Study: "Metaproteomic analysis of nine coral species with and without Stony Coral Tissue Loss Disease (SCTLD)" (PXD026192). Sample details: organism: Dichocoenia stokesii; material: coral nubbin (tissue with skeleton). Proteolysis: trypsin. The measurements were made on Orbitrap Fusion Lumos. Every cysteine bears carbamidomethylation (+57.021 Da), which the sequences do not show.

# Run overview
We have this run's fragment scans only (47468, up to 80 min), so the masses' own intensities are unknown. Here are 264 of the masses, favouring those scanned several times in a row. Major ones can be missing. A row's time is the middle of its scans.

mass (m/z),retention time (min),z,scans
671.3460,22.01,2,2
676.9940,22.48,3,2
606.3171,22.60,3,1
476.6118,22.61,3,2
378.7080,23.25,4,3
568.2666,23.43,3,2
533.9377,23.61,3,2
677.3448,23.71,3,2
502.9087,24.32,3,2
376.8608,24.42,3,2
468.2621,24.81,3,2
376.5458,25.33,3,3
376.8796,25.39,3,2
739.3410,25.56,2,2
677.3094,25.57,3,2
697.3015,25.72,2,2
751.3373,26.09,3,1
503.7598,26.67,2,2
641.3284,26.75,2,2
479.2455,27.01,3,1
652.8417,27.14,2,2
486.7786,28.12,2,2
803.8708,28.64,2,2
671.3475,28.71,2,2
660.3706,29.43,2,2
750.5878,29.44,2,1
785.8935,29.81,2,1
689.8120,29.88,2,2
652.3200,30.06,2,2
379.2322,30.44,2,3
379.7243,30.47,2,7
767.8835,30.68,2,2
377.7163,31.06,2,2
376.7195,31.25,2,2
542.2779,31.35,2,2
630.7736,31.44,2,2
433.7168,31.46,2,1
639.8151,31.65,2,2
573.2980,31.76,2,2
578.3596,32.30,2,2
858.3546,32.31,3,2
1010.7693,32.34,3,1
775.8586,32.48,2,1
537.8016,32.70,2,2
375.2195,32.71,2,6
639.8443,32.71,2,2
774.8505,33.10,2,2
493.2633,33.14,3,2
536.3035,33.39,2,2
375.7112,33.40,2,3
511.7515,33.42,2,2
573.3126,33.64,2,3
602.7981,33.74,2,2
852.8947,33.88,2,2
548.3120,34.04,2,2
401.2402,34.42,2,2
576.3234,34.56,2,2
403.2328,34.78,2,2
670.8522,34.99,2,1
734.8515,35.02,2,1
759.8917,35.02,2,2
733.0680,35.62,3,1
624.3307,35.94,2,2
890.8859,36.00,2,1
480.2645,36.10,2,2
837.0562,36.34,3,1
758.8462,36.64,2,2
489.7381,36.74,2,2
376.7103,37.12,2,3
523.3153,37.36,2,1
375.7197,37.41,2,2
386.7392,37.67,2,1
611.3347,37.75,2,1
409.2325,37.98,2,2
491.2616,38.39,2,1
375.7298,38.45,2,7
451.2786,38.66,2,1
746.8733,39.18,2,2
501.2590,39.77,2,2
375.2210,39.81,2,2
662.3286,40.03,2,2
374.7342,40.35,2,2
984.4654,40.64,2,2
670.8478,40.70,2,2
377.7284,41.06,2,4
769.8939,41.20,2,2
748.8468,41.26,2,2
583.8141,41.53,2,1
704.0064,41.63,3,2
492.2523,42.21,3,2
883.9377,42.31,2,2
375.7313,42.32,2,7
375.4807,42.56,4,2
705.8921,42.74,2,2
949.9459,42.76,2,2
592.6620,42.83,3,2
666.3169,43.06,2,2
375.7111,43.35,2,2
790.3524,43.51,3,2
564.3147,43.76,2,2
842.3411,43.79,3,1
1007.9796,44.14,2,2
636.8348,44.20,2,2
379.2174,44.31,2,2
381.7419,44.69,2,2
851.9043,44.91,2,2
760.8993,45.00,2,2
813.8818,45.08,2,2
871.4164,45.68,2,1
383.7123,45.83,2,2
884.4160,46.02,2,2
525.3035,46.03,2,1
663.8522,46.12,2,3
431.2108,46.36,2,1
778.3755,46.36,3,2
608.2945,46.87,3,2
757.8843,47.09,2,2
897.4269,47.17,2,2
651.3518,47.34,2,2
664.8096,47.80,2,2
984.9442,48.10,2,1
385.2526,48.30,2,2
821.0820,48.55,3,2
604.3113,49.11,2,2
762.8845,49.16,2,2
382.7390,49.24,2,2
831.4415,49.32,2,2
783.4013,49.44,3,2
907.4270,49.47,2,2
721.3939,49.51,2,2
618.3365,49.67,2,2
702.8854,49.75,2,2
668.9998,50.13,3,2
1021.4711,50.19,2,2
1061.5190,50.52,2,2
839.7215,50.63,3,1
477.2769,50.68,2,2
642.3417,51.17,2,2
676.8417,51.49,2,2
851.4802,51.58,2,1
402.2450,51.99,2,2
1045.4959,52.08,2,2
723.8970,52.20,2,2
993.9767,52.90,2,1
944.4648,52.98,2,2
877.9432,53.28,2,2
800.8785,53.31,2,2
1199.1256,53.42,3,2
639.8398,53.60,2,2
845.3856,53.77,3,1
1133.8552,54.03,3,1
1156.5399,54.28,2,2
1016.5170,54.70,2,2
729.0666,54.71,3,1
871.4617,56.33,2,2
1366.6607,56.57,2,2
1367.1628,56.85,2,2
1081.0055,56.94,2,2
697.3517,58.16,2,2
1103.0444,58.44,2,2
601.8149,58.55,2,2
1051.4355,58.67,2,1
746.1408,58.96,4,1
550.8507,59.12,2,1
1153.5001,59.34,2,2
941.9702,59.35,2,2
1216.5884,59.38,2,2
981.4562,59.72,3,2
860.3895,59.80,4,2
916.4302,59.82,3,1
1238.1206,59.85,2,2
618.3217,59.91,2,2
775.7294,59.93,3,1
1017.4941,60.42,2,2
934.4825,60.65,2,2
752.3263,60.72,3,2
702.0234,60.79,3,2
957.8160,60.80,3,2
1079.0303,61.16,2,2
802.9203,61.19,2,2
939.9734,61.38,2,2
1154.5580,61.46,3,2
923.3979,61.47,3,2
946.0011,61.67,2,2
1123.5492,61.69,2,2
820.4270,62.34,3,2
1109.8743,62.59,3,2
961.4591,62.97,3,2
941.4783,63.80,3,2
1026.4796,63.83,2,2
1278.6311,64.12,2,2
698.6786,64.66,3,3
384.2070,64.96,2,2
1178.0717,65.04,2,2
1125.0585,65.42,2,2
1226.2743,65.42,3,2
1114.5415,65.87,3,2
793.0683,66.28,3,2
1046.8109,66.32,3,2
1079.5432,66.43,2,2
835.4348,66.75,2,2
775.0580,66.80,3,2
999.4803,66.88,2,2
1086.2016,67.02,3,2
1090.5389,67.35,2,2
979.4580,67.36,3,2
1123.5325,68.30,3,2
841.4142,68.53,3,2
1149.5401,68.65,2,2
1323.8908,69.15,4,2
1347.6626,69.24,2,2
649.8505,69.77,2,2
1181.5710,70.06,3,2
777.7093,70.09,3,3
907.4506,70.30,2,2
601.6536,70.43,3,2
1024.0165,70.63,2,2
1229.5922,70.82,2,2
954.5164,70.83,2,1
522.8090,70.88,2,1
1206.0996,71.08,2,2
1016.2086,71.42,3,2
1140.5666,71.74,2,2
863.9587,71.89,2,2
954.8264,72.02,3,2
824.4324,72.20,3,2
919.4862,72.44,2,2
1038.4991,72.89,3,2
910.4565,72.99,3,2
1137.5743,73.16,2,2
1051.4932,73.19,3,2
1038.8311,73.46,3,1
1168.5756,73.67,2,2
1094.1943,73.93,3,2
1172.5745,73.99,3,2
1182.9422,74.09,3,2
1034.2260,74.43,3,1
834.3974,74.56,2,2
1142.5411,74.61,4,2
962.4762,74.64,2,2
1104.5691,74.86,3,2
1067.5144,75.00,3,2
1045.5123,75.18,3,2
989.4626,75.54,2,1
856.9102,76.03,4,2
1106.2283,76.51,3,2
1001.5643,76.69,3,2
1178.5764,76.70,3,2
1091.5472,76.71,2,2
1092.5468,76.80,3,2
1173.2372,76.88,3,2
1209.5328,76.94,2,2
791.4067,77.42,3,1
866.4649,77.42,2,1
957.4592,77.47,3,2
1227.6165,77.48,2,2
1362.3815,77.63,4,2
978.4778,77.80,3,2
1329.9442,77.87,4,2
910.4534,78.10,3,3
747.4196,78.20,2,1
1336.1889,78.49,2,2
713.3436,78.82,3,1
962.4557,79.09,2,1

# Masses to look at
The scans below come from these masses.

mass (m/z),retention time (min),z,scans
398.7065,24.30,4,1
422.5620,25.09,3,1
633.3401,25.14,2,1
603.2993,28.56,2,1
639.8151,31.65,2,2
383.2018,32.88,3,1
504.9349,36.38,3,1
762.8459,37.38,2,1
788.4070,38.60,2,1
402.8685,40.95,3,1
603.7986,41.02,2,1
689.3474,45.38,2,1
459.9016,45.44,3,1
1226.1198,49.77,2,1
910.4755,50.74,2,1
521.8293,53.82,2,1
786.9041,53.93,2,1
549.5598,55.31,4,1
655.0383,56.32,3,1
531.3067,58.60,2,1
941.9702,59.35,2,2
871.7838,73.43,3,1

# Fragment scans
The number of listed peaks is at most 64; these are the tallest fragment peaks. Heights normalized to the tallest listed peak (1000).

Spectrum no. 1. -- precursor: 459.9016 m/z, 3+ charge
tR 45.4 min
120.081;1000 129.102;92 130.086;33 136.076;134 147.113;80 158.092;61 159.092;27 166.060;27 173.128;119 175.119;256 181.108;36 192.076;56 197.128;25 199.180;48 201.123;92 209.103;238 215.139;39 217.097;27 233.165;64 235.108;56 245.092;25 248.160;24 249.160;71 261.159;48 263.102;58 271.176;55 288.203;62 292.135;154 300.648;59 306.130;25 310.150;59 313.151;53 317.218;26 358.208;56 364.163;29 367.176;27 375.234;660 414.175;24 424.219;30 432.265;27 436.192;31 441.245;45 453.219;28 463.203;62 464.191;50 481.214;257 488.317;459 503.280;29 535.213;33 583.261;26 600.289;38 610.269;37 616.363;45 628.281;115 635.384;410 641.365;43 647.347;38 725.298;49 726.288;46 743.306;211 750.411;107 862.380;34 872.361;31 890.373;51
Interpretation: AHTGNFDFLSLR
Est. probability: 99%
Next best: none close
Marked peaks: 120.081 (imm(F)) | 158.092 (y1-NH3) | 173.128 (internal-LS-CO) | 175.119 (y1) | 181.108 (a2) | 201.123 (internal-LS) | 209.103 (b2) | 233.165 (internal-FL-CO) | 235.108 (internal-FD-CO) | 261.159 (internal-FL) | 263.102 (internal-FD) | 271.176 (y2-NH3) | 288.203 (y2) | 292.135 (b3-H2O) | 306.130 (b6-NH3^2) | 310.150 (b3) | 358.208 (y3-NH3) | 367.176 (b4) | 375.234 (y3) | 453.219 (a5) | 463.203 (b5-H2O) | 464.191 (b5-NH3) | 481.214 (b5) | 488.317 (y4) | 600.289 (a6) | 610.269 (b6-H2O) | 628.281 (b6) | 635.384 (y5) | 725.298 (b7-H2O) | 726.288 (b7-NH3) | 743.306 (b7) | 750.411 (y6) | 862.380 (a8) | 872.361 (b8-H2O) | 890.373 (b8)

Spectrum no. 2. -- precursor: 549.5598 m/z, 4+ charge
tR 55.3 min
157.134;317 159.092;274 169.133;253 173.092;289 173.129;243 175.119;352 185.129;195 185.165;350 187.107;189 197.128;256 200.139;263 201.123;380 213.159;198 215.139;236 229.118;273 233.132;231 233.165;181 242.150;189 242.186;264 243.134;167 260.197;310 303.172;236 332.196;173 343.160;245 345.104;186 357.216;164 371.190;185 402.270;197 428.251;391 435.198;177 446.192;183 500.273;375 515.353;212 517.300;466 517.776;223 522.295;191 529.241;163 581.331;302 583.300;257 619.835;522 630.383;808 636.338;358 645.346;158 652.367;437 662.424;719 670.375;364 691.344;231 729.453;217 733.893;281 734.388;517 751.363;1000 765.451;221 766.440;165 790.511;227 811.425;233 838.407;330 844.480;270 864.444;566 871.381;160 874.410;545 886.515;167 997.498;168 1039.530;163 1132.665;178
Interpretation: unidentified

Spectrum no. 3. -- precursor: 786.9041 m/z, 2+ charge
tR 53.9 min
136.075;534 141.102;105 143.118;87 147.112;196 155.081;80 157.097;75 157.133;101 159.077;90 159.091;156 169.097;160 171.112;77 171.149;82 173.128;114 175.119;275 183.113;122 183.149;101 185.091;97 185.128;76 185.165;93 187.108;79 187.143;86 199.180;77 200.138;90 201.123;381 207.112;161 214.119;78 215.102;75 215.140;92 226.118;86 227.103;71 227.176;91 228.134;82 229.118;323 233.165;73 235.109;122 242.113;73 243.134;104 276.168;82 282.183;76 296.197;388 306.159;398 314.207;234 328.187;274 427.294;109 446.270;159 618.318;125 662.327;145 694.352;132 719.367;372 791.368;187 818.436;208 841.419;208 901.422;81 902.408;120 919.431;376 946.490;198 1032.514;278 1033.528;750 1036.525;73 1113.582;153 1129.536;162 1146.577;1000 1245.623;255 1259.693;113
Interpretation: LDVVNLQEQLDMR
Est. probability: 99%
Next best: none close
Marked peaks: 175.119 (y1) | 201.123 (a2) | 229.118 (b2) | 306.159 (y2) | 328.187 (b3) | 662.327 (y5) | 791.368 (y6) | 901.422 (y7-H2O) | 902.408 (y7-NH3) | 919.431 (y7) | 1032.514 (y8) | 1129.536 (y9-NH3) | 1245.623 (y10)

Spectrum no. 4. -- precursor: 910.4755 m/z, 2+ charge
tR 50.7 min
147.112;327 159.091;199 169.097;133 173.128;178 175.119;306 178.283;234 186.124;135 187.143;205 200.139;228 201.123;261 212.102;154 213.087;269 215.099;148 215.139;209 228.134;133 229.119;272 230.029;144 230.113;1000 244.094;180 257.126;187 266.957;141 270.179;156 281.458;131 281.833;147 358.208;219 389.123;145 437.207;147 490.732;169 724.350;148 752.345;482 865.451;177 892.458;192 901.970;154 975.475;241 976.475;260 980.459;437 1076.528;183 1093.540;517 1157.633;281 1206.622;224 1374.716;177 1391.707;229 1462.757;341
Interpretation: unidentified

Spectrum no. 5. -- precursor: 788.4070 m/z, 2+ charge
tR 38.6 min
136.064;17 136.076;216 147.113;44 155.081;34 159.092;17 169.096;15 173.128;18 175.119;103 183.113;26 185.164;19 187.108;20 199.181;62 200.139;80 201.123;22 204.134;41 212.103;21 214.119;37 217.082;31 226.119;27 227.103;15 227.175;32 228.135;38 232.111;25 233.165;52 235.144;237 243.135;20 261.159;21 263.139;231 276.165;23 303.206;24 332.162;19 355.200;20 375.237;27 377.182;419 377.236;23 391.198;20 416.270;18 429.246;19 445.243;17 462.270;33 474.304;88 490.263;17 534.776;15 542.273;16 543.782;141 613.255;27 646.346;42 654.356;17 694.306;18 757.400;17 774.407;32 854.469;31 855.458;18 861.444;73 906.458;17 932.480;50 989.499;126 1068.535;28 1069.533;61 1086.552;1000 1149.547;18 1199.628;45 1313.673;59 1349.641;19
Interpretation: YVNLPGASQGN[+0.9840]VVTR
Est. probability: 98%
Next best: none close
Marked peaks: 136.076 (imm(Y)) | 155.081 (internal-PG) | 173.128 (internal-VT-CO) | 175.119 (y1) | 183.113 (internal-VT-H2O) | 200.139 (internal-NL-CO) | 201.123 (internal-VT) | 214.119 (internal-VN) | 226.119 (internal-PGA) | 228.135 (internal-NL) | 235.144 (a2) | 263.139 (b2) | 276.165 (y2) | 375.237 (y3) | 377.182 (b3) | 462.270 (a4) | 474.304 (y4) | 490.263 (b4) | 534.776 (y11-H2O^2) | 543.782 (y11^2) | 646.346 (y6) | 774.407 (y7) | 861.444 (y8) | 932.480 (y9) | 989.499 (y10) | 1068.535 (y11-H2O) | 1069.533 (y11-NH3) | 1086.552 (y11) | 1199.628 (y12) | 1313.673 (y13)

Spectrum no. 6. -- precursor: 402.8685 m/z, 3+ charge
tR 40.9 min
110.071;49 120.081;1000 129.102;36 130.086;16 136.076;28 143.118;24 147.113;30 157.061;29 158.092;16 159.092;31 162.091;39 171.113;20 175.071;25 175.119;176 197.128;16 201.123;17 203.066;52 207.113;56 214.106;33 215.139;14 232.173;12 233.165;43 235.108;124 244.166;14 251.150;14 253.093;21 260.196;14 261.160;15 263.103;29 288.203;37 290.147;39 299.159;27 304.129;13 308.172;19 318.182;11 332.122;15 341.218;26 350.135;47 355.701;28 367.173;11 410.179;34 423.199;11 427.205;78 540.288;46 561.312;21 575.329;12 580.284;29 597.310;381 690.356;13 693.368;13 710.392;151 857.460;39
Interpretation: FSDFLGLHDR
Est. probability: 99%
Next best: none close
Marked peaks: 110.071 (imm(H)) | 120.081 (imm(F)) | 143.118 (internal-LG-CO) | 158.092 (y1-NH3) | 171.113 (internal-LG) | 175.071 (internal-SD-CO) | 175.119 (y1) | 203.066 (internal-SD) | 207.113 (a2) | 214.106 (y3^2) | 233.165 (internal-FL-CO) | 235.108 (b2) | 251.150 (internal-LH) | 253.093 (internal-HD) | 261.160 (internal-FL) | 263.103 (internal-DF) | 290.147 (y2) | 299.159 (y5^2) | 308.172 (internal-GLH) | 318.182 (internal-FLG) | 332.122 (b3-H2O) | 350.135 (b3) | 355.701 (y6^2) | 410.179 (y3-NH3) | 423.199 (internal-GLHD) | 427.205 (y3) | 540.288 (y4) | 580.284 (y5-NH3) | 597.310 (y5) | 693.368 (y6-NH3) | 710.392 (y6) | 857.460 (y7)

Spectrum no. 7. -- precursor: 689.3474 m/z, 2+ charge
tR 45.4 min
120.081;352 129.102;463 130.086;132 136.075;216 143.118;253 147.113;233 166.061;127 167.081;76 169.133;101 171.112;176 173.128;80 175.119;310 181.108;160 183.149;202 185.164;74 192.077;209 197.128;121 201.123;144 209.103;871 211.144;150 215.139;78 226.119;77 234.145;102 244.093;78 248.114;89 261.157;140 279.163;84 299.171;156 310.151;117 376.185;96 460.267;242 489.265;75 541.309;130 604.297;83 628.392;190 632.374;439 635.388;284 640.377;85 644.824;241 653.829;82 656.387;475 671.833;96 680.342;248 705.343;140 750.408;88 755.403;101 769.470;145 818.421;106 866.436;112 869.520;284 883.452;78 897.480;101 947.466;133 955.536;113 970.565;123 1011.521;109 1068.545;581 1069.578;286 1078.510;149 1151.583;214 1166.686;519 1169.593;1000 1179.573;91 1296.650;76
The same neutral mass as scan 1, in a different charge state and at about the same time. The peaks in common include scan 1's b2, b3, y1, y5 and y6.
Interpretation: AHTGNFDFLSLR
Est. probability: 99%
Next best: none close
Marked peaks: 120.081 (imm(F)) | 175.119 (y1) | 181.108 (a2) | 209.103 (b2) | 310.151 (b3) | 376.185 (internal-DFL) | 635.388 (y5) | 644.824 (y11-H2O^2) | 653.829 (y11^2) | 680.342 (p-H2O^2) | 750.408 (y6) | 897.480 (y7) | 1011.521 (y8) | 1068.545 (y9) | 1151.583 (y10-H2O) | 1169.593 (y10)

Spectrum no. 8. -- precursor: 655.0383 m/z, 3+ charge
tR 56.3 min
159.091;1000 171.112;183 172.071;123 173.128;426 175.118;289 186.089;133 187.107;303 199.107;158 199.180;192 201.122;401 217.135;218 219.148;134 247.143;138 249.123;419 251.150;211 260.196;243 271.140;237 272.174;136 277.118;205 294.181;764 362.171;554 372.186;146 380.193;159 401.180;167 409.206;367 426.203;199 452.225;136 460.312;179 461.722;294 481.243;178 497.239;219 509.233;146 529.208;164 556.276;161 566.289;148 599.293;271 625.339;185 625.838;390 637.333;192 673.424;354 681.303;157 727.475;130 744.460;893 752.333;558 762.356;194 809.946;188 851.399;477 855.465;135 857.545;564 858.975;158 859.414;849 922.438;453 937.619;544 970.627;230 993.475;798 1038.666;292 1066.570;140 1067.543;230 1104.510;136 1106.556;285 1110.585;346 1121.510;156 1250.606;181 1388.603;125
Interpretation: NATHQEAVAALIANVSLIK
Est. probability: 99%
Next best: none close
Marked peaks: 186.089 (b2) | 260.196 (y2) | 372.186 (internal-ANVS) | 426.203 (b8^2) | 460.312 (y4) | 461.722 (b9^2) | 497.239 (b10^2) | 637.333 (b13-NH3^2) | 673.424 (y6) | 744.460 (y7) | 752.333 (b7) | 851.399 (b8) | 857.545 (y8) | 922.438 (b9) | 970.627 (y9) | 993.475 (b10) | 1106.556 (b11)
Probable second peptide in the scan: FESVIHEFDPYFNYR, charge 3, m/z 654.97; its peaks: 175.118 (y1) | 277.118 (b2) | 452.225 (y3) | 599.293 (y4) | 762.356 (y5) | 859.414 (y6) | 1121.510 (y8)

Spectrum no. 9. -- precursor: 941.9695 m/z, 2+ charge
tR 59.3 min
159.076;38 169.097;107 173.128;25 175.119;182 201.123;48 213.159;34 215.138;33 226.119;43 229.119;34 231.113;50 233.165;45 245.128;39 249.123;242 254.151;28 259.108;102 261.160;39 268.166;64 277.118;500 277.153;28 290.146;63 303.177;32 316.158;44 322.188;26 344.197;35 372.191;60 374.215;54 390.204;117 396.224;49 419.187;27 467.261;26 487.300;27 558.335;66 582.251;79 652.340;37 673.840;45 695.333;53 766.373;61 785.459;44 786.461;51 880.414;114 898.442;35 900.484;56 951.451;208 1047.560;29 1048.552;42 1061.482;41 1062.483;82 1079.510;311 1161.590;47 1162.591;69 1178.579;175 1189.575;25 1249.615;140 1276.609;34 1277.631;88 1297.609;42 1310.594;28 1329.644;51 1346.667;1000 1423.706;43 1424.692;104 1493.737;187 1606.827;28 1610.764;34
Interpretation: EFIFPAVQANAIYEDR
Est. probability: 99%
Next best: none close
Marked peaks: 169.097 (internal-PA) | 175.119 (y1) | 233.165 (internal-FI-CO) | 245.128 (internal-FP) | 249.123 (a2) | 259.108 (b2-H2O) | 261.160 (internal-FI) | 268.166 (internal-PAV) | 277.118 (b2) | 277.153 (internal-IY) | 290.146 (y2) | 372.191 (b3-H2O) | 390.204 (b3) | 396.224 (internal-PAVQ) | 419.187 (y3) | 467.261 (internal-PAVQA) | 582.251 (y4) | 673.840 (y12^2) | 695.333 (y5) | 766.373 (y6) | 880.414 (y7) | 951.451 (y8) | 1062.483 (y9-NH3) | 1079.510 (y9) | 1178.579 (y10) | 1249.615 (y11) | 1329.644 (y12-NH3) | 1346.667 (y12) | 1493.737 (y13) | 1606.827 (y14)

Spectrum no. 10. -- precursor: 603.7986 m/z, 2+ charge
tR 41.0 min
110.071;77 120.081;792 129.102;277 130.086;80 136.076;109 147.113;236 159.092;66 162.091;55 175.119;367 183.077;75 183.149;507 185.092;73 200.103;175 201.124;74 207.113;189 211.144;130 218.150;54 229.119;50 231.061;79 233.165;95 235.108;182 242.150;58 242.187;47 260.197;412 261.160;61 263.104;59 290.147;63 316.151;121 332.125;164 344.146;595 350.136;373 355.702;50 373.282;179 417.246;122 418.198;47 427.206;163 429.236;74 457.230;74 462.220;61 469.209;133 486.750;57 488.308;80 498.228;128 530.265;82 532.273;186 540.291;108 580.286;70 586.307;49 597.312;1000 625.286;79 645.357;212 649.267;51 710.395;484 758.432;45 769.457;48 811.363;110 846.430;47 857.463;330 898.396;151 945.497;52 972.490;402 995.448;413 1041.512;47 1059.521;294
Same neutral mass as scan 6, at another charge and at about the same time. Recurring here: scan 6's y1, y2, y3, y4, y5, y6, y6^2 and y7.
Interpretation: FSDFLGLHDR
Est. probability: 99%
Next best: none close
Marked peaks: 110.071 (imm(H)) | 120.081 (imm(F)) | 175.119 (y1) | 207.113 (a2) | 233.165 (internal-FL-CO) | 235.108 (b2) | 261.160 (internal-FL) | 263.104 (internal-DF) | 290.147 (y2) | 332.125 (b3-H2O) | 350.136 (b3) | 355.702 (y6^2) | 427.206 (y3) | 429.236 (y7^2) | 486.750 (y8^2) | 530.265 (y9^2) | 540.291 (y4) | 580.286 (y5-NH3) | 597.312 (y5) | 710.395 (y6) | 857.463 (y7) | 972.490 (y8) | 1041.512 (y9-H2O) | 1059.521 (y9)

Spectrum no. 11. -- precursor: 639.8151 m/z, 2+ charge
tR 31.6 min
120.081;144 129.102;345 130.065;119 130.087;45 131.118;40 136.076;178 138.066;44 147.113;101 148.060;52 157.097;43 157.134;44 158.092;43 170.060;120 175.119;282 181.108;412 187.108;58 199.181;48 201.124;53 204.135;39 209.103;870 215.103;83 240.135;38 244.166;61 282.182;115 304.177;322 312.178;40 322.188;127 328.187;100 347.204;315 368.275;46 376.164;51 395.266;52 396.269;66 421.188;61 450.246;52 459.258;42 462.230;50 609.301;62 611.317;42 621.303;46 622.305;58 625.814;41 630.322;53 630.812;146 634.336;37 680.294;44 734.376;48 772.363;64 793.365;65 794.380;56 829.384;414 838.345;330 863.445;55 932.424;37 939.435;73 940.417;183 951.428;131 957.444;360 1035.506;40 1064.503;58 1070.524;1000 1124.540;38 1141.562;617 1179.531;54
Interpretation: HALQGYFD[+14.0157]SAR
Est. probability: 30%
Next best: something unlisted, 70%
Marked peaks: 120.081 (imm(F)) | 136.076 (imm(Y)) | 158.092 (y1-NH3) | 175.119 (y1) | 181.108 (a2) | 209.103 (b2) | 304.177 (b3-H2O) | 322.188 (b3) | 450.246 (b4) | 462.230 (y4) | 609.301 (y5) | 630.812 (p-H2O^2) | 772.363 (y6) | 829.384 (y7) | 939.435 (y8-H2O) | 940.417 (y8-NH3) | 957.444 (y8) | 1070.524 (y9) | 1124.540 (y10-NH3) | 1141.562 (y10)

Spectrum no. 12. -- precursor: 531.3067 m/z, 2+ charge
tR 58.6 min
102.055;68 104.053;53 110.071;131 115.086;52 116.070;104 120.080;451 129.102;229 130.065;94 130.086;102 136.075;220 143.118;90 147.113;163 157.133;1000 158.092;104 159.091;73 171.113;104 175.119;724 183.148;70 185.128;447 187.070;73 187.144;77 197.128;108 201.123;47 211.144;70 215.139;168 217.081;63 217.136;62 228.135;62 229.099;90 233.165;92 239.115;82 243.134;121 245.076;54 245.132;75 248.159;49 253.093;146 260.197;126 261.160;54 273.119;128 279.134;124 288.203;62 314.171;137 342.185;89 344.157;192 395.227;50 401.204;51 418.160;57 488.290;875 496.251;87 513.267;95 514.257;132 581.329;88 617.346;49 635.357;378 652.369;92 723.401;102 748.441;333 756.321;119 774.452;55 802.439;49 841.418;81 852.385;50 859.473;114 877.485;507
Interpretation: ALELFPMLK
Est. probability: 95%
Next best: none close
Marked peaks: 102.055 (imm(E)) | 104.053 (imm(M)) | 120.080 (imm(F)) | 129.102 (y1-H2O) | 130.086 (y1-NH3) | 147.113 (y1) | 157.133 (a2) | 185.128 (b2) | 215.139 (internal-LE-CO) | 217.136 (internal-ML-CO) | 229.099 (internal-PM) | 233.165 (internal-LF-CO) | 243.134 (internal-LE) | 245.132 (internal-ML) | 260.197 (y2) | 261.160 (internal-LF) | 314.171 (b3) | 342.185 (internal-PML) | 488.290 (y4) | 635.357 (y5) | 748.441 (y6) | 859.473 (y7-H2O) | 877.485 (y7)

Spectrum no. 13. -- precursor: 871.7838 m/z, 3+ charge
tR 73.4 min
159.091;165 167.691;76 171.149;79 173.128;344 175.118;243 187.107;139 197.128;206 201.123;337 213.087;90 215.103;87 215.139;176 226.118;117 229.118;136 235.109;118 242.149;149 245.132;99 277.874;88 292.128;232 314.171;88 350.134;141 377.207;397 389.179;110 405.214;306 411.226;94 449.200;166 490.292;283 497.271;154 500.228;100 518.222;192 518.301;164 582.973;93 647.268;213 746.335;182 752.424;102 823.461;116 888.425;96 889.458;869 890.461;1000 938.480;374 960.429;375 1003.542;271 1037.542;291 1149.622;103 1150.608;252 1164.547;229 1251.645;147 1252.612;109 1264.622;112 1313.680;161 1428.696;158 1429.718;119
Interpretation: IGAYLPGAYEEVVDVVN[+0.9840]AYVLTEK
Est. probability: 90%
Next best: none close
Marked peaks: 226.118 (internal-PGA) | 242.149 (b3) | 292.128 (internal-GAY) | 314.171 (internal-VVD) | 350.134 (internal-N[+0.9840]AY) | 377.207 (y3) | 405.214 (b4) | 490.292 (y4) | 518.222 (internal-PGAYE) | 518.301 (b5) | 647.268 (internal-PGAYEE) | 752.424 (y6) | 823.461 (y7) | 938.480 (y8) | 1037.542 (y9) | 1164.547 (b11) | 1251.645 (y11)

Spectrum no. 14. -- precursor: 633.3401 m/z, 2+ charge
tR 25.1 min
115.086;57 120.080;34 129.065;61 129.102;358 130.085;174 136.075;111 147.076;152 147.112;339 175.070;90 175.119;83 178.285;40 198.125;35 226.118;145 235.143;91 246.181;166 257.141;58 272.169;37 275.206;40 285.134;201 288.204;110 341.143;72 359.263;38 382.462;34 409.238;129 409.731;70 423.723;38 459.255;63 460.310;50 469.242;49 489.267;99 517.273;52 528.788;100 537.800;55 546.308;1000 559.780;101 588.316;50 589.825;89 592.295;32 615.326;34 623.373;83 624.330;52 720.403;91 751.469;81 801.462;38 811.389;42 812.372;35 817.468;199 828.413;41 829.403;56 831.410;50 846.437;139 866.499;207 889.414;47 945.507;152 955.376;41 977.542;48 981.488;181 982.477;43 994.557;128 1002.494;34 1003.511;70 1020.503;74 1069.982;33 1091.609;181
Interpretation: SSPQDKYTLVK
Est. probability: 99%
Next best: none close
Marked peaks: 129.102 (y1-H2O) | 130.085 (y1-NH3) | 136.075 (imm(Y)) | 147.076 (a2) | 147.112 (y1) | 175.070 (b2) | 198.125 (internal-PQ-CO) | 226.118 (internal-PQ) | 246.181 (y2) | 341.143 (internal-PQD) | 359.263 (y3) | 460.310 (y4) | 469.242 (internal-PQDK) | 489.267 (y8-NH3^2) | 537.800 (y9-NH3^2) | 546.308 (y9^2) | 589.825 (y10^2) | 623.373 (y5) | 624.330 (p-H2O^2) | 751.469 (y6) | 866.499 (y7) | 889.414 (b8-H2O) | 977.542 (y8-NH3) | 994.557 (y8) | 1002.494 (b9-H2O) | 1020.503 (b9) | 1091.609 (y9)

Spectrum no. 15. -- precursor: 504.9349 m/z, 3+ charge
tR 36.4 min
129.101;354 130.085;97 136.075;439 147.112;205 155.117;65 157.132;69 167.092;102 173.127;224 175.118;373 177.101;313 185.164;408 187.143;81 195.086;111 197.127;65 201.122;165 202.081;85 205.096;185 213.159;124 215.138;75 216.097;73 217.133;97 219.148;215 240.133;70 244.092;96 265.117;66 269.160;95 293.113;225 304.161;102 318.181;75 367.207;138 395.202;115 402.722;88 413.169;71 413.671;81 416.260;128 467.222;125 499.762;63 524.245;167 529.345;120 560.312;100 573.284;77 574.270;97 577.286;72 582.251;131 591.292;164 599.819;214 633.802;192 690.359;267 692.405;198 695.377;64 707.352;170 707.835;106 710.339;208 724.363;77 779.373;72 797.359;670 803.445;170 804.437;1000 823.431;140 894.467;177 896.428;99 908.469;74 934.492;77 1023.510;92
Interpretation: GGSLSIGHPFGATGVR
Est. probability: 70%
Next best: something unlisted, 30%
Marked peaks: 175.118 (y1) | 202.081 (b3) | 395.202 (internal-SIGH) | 402.722 (y8^2) | 499.762 (y10^2) | 560.312 (y6) | 599.819 (y12^2) | 690.359 (y7-NH3) | 804.437 (y8)

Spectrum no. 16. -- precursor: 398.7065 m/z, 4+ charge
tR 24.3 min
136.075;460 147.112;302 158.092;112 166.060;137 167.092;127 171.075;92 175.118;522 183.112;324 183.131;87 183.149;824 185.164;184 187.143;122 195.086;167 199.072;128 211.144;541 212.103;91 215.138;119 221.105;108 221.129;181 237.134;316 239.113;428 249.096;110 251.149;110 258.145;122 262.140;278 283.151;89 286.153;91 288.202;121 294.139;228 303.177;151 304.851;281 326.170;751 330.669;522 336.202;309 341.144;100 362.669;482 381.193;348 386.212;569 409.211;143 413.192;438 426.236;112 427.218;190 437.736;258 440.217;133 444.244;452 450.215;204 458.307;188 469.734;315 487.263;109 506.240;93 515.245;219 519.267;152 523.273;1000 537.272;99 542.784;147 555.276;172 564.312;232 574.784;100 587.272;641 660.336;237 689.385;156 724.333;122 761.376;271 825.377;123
Interpretation: PIDTQVITHHM[+15.9949]QR
Est. probability: 99%
Next best: none close
Marked peaks: 158.092 (y1-NH3) | 175.118 (y1) | 183.149 (a2) | 211.144 (b2) | 262.140 (y4-CH4SO^2) | 286.153 (y2-NH3) | 294.139 (y4^2) | 303.177 (y2) | 326.170 (b3) | 330.669 (y5-CH4SO^2) | 362.669 (y5^2) | 381.193 (y6-CH4SO^2) | 386.212 (y3-CH4SO) | 409.211 (b4-H2O) | 413.192 (y6^2) | 427.218 (b4) | 437.736 (y7-CH4SO^2) | 450.215 (y3) | 469.734 (y7^2) | 519.267 (y8^2) | 523.273 (y4-CH4SO) | 555.276 (b5) | 574.784 (y9-NH3^2) | 587.272 (y4) | 660.336 (y5-CH4SO) | 724.333 (y5) | 761.376 (y6-CH4SO) | 825.377 (y6)

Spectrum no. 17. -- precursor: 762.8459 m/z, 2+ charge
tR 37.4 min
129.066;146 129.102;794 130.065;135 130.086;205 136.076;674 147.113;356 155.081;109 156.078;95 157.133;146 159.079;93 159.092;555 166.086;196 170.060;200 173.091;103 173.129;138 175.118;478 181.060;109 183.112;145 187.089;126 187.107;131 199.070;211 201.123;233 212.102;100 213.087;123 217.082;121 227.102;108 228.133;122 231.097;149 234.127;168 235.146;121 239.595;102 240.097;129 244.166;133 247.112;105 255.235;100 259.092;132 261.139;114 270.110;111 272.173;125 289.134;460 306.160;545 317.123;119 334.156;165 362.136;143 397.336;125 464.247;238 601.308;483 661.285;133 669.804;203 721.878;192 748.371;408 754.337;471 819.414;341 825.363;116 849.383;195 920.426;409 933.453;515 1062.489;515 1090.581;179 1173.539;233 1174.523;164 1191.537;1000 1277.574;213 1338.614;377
Interpretation: WFEENAFHTSTR
Est. probability: 99%
Next best: none close
Marked peaks: 159.092 (imm(W)) | 175.118 (y1) | 231.097 (internal-EE-CO) | 259.092 (internal-EE) | 306.160 (a2) | 334.156 (b2) | 464.247 (y4) | 601.308 (y5) | 661.285 (y11-NH3^2) | 669.804 (y11^2) | 748.371 (y6) | 754.337 (p-NH3^2) | 819.414 (y7) | 933.453 (y8) | 1062.489 (y9) | 1173.539 (y10-H2O) | 1174.523 (y10-NH3) | 1191.537 (y10) | 1338.614 (y11)

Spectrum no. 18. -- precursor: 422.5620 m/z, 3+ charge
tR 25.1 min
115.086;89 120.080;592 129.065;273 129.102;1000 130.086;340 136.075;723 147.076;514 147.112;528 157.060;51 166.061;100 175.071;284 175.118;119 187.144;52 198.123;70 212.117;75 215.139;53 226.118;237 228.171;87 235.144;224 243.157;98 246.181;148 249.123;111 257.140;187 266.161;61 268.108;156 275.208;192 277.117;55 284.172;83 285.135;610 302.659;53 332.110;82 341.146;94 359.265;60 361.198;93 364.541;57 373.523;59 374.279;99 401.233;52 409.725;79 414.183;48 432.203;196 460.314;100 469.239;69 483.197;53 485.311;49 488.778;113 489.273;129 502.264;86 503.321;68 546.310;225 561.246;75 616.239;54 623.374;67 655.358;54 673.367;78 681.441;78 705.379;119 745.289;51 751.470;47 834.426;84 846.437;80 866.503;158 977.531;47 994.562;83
The same neutral mass as scan 14, in a different charge state and at about the same time. Recurring here: scan 14's y2, y3, y4, y5, y6, y7, y8 and y9^2.
Interpretation: SSPQDKYTLVK
Est. probability: 99%
Next best: none close
Marked peaks: 129.102 (y1-H2O) | 130.086 (y1-NH3) | 136.075 (imm(Y)) | 147.076 (a2) | 147.112 (y1) | 157.060 (b2-H2O) | 175.071 (b2) | 228.171 (y2-H2O) | 246.181 (y2) | 341.146 (internal-PQD) | 359.265 (y3) | 364.541 (y9^3) | 460.314 (y4) | 469.239 (internal-PQDK) | 488.778 (y8-H2O^2) | 489.273 (y8-NH3^2) | 546.310 (y9^2) | 623.374 (y5) | 751.470 (y6) | 866.503 (y7) | 977.531 (y8-NH3) | 994.562 (y8)

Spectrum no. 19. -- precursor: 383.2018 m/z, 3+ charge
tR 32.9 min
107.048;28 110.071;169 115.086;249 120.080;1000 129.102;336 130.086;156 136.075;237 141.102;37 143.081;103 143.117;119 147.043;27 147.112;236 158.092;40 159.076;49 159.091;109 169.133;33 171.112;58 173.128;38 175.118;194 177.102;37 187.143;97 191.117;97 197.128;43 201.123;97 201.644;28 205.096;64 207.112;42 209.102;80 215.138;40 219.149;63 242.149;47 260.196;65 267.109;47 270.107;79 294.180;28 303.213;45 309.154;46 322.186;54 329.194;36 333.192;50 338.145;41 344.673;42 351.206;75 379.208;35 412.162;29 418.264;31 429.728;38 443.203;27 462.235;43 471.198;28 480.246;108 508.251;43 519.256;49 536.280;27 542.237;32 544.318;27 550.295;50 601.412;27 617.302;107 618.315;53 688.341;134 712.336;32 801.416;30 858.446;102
Interpretation: AAFGLAHEGFK
Est. probability: 99%
Next best: none close
Marked peaks: 110.071 (imm(H)) | 115.086 (a2) | 120.080 (imm(F)) | 129.102 (y1-H2O) | 130.086 (y1-NH3) | 143.081 (b2) | 143.117 (internal-GL-CO) | 147.112 (y1) | 171.112 (internal-GL) | 177.102 (internal-FG-CO) | 205.096 (internal-FG) | 209.102 (internal-AH) | 242.149 (internal-GLA) | 267.109 (internal-HE) | 294.180 (y2) | 309.154 (y5^2) | 322.186 (internal-LAH) | 333.192 (y3-H2O) | 338.145 (internal-AHE) | 344.673 (y6^2) | 351.206 (y3) | 379.208 (internal-GLAH) | 429.728 (y8^2) | 462.235 (y4-H2O) | 471.198 (internal-HEGF) | 480.246 (y4) | 617.302 (y5) | 688.341 (y6) | 801.416 (y7) | 858.446 (y8)

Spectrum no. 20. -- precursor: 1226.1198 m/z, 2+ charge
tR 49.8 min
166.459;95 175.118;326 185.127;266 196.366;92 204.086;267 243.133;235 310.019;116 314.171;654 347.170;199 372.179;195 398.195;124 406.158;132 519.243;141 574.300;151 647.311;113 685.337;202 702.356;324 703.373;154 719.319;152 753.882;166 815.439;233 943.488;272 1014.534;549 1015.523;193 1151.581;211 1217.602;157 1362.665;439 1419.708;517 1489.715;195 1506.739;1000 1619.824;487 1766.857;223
Interpretation: LAELEEFISGPNHAQIQQVGDR
Est. probability: 99%
Next best: none close
Marked peaks: 175.118 (y1) | 185.127 (b2) | 243.133 (internal-EL) | 314.171 (b3) | 347.170 (y3) | 372.179 (internal-ELE) | 406.158 (internal-EEF) | 519.243 (internal-LEEF) | 574.300 (y5) | 685.337 (b6) | 702.356 (y6) | 753.882 (y14^2) | 815.439 (y7) | 943.488 (y8) | 1014.534 (y9) | 1151.581 (y10) | 1217.602 (p-NH3^2) | 1362.665 (y12) | 1419.708 (y13) | 1489.715 (y14-NH3) | 1506.739 (y14) | 1619.824 (y15)

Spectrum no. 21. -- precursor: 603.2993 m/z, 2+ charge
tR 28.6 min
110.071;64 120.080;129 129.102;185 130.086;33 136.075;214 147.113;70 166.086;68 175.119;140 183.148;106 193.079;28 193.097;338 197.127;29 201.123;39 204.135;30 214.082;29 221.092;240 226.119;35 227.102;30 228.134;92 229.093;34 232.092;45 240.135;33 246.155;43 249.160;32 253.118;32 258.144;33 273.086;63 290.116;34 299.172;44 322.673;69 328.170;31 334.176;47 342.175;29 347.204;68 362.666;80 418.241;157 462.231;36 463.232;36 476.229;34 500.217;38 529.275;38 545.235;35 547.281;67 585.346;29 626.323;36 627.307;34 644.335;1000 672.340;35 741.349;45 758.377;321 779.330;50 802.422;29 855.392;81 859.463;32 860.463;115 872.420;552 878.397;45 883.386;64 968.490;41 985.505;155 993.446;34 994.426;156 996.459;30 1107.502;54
Interpretation: GYLNNPEATAR
Est. probability: 99%
Next best: none close
Marked peaks: 136.075 (imm(Y)) | 175.119 (y1) | 193.097 (a2) | 221.092 (b2) | 227.102 (internal-PE) | 228.134 (internal-LN) | 229.093 (internal-NN) | 246.155 (y2) | 322.673 (y6^2) | 334.176 (b3) | 342.175 (internal-LNN) | 347.204 (y3) | 418.241 (y4) | 529.275 (y5-H2O) | 545.235 (b5-NH3) | 547.281 (y5) | 626.323 (y6-H2O) | 627.307 (y6-NH3) | 644.335 (y6) | 741.349 (y7-NH3) | 758.377 (y7) | 855.392 (y8-NH3) | 872.420 (y8) | 985.505 (y9)

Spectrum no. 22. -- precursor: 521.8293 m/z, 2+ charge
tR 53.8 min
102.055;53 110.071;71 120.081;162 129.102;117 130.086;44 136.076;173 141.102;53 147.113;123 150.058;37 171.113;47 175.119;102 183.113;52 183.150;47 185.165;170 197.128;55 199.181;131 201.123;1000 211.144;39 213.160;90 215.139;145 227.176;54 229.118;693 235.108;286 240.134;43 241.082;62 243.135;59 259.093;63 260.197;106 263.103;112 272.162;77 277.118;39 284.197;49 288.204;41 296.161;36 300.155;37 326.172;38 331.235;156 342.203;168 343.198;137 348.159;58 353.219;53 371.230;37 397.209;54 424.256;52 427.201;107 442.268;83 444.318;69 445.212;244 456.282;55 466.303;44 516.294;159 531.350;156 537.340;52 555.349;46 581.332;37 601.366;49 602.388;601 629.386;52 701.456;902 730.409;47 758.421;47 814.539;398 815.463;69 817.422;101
Interpretation: DLIVASIALK
Est. probability: 99%
Next best: none close
Marked peaks: 129.102 (y1-H2O) | 130.086 (y1-NH3) | 147.113 (y1) | 171.113 (internal-VA) | 185.165 (internal-IV-CO) | 199.181 (internal-LI-CO) | 201.123 (a2) | 213.160 (internal-IV) | 227.176 (internal-LI) | 229.118 (b2) | 260.197 (y2) | 272.162 (internal-ASI) | 284.197 (internal-IVA) | 331.235 (y3) | 342.203 (b3) | 343.198 (internal-ASIA) | 371.230 (internal-IVAS) | 444.318 (y4) | 531.350 (y5) | 581.332 (b6-H2O) | 602.388 (y6) | 701.456 (y7) | 814.539 (y8)

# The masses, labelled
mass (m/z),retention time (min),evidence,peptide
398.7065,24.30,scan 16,PIDTQVITHHM[+15.9949]QR
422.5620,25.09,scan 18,SSPQDKYTLVK
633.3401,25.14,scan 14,SSPQDKYTLVK
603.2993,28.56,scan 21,GYLNNPEATAR
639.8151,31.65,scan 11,HALQGYFD[+14.0157]SAR (only a guess)
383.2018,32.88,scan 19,AAFGLAHEGFK
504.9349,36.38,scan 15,GGSLSIGHPFGATGVR (uncertain)
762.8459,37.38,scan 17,WFEENAFHTSTR
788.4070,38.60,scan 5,YVNLPGASQGN[+0.9840]VVTR
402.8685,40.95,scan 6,FSDFLGLHDR
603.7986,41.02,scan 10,FSDFLGLHDR
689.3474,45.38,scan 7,AHTGNFDFLSLR
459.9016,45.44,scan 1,AHTGNFDFLSLR
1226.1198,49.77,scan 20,LAELEEFISGPNHAQIQQVGDR
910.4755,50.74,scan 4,unknown
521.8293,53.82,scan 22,DLIVASIALK
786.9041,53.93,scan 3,LDVVNLQEQLDMR
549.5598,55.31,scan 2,unknown
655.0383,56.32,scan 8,NATHQEAVAALIANVSLIK
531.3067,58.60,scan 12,ALELFPMLK
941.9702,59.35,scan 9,EFIFPAVQANAIYEDR
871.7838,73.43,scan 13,IGAYLPGAYEEVVDVVN[+0.9840]AYVLTEK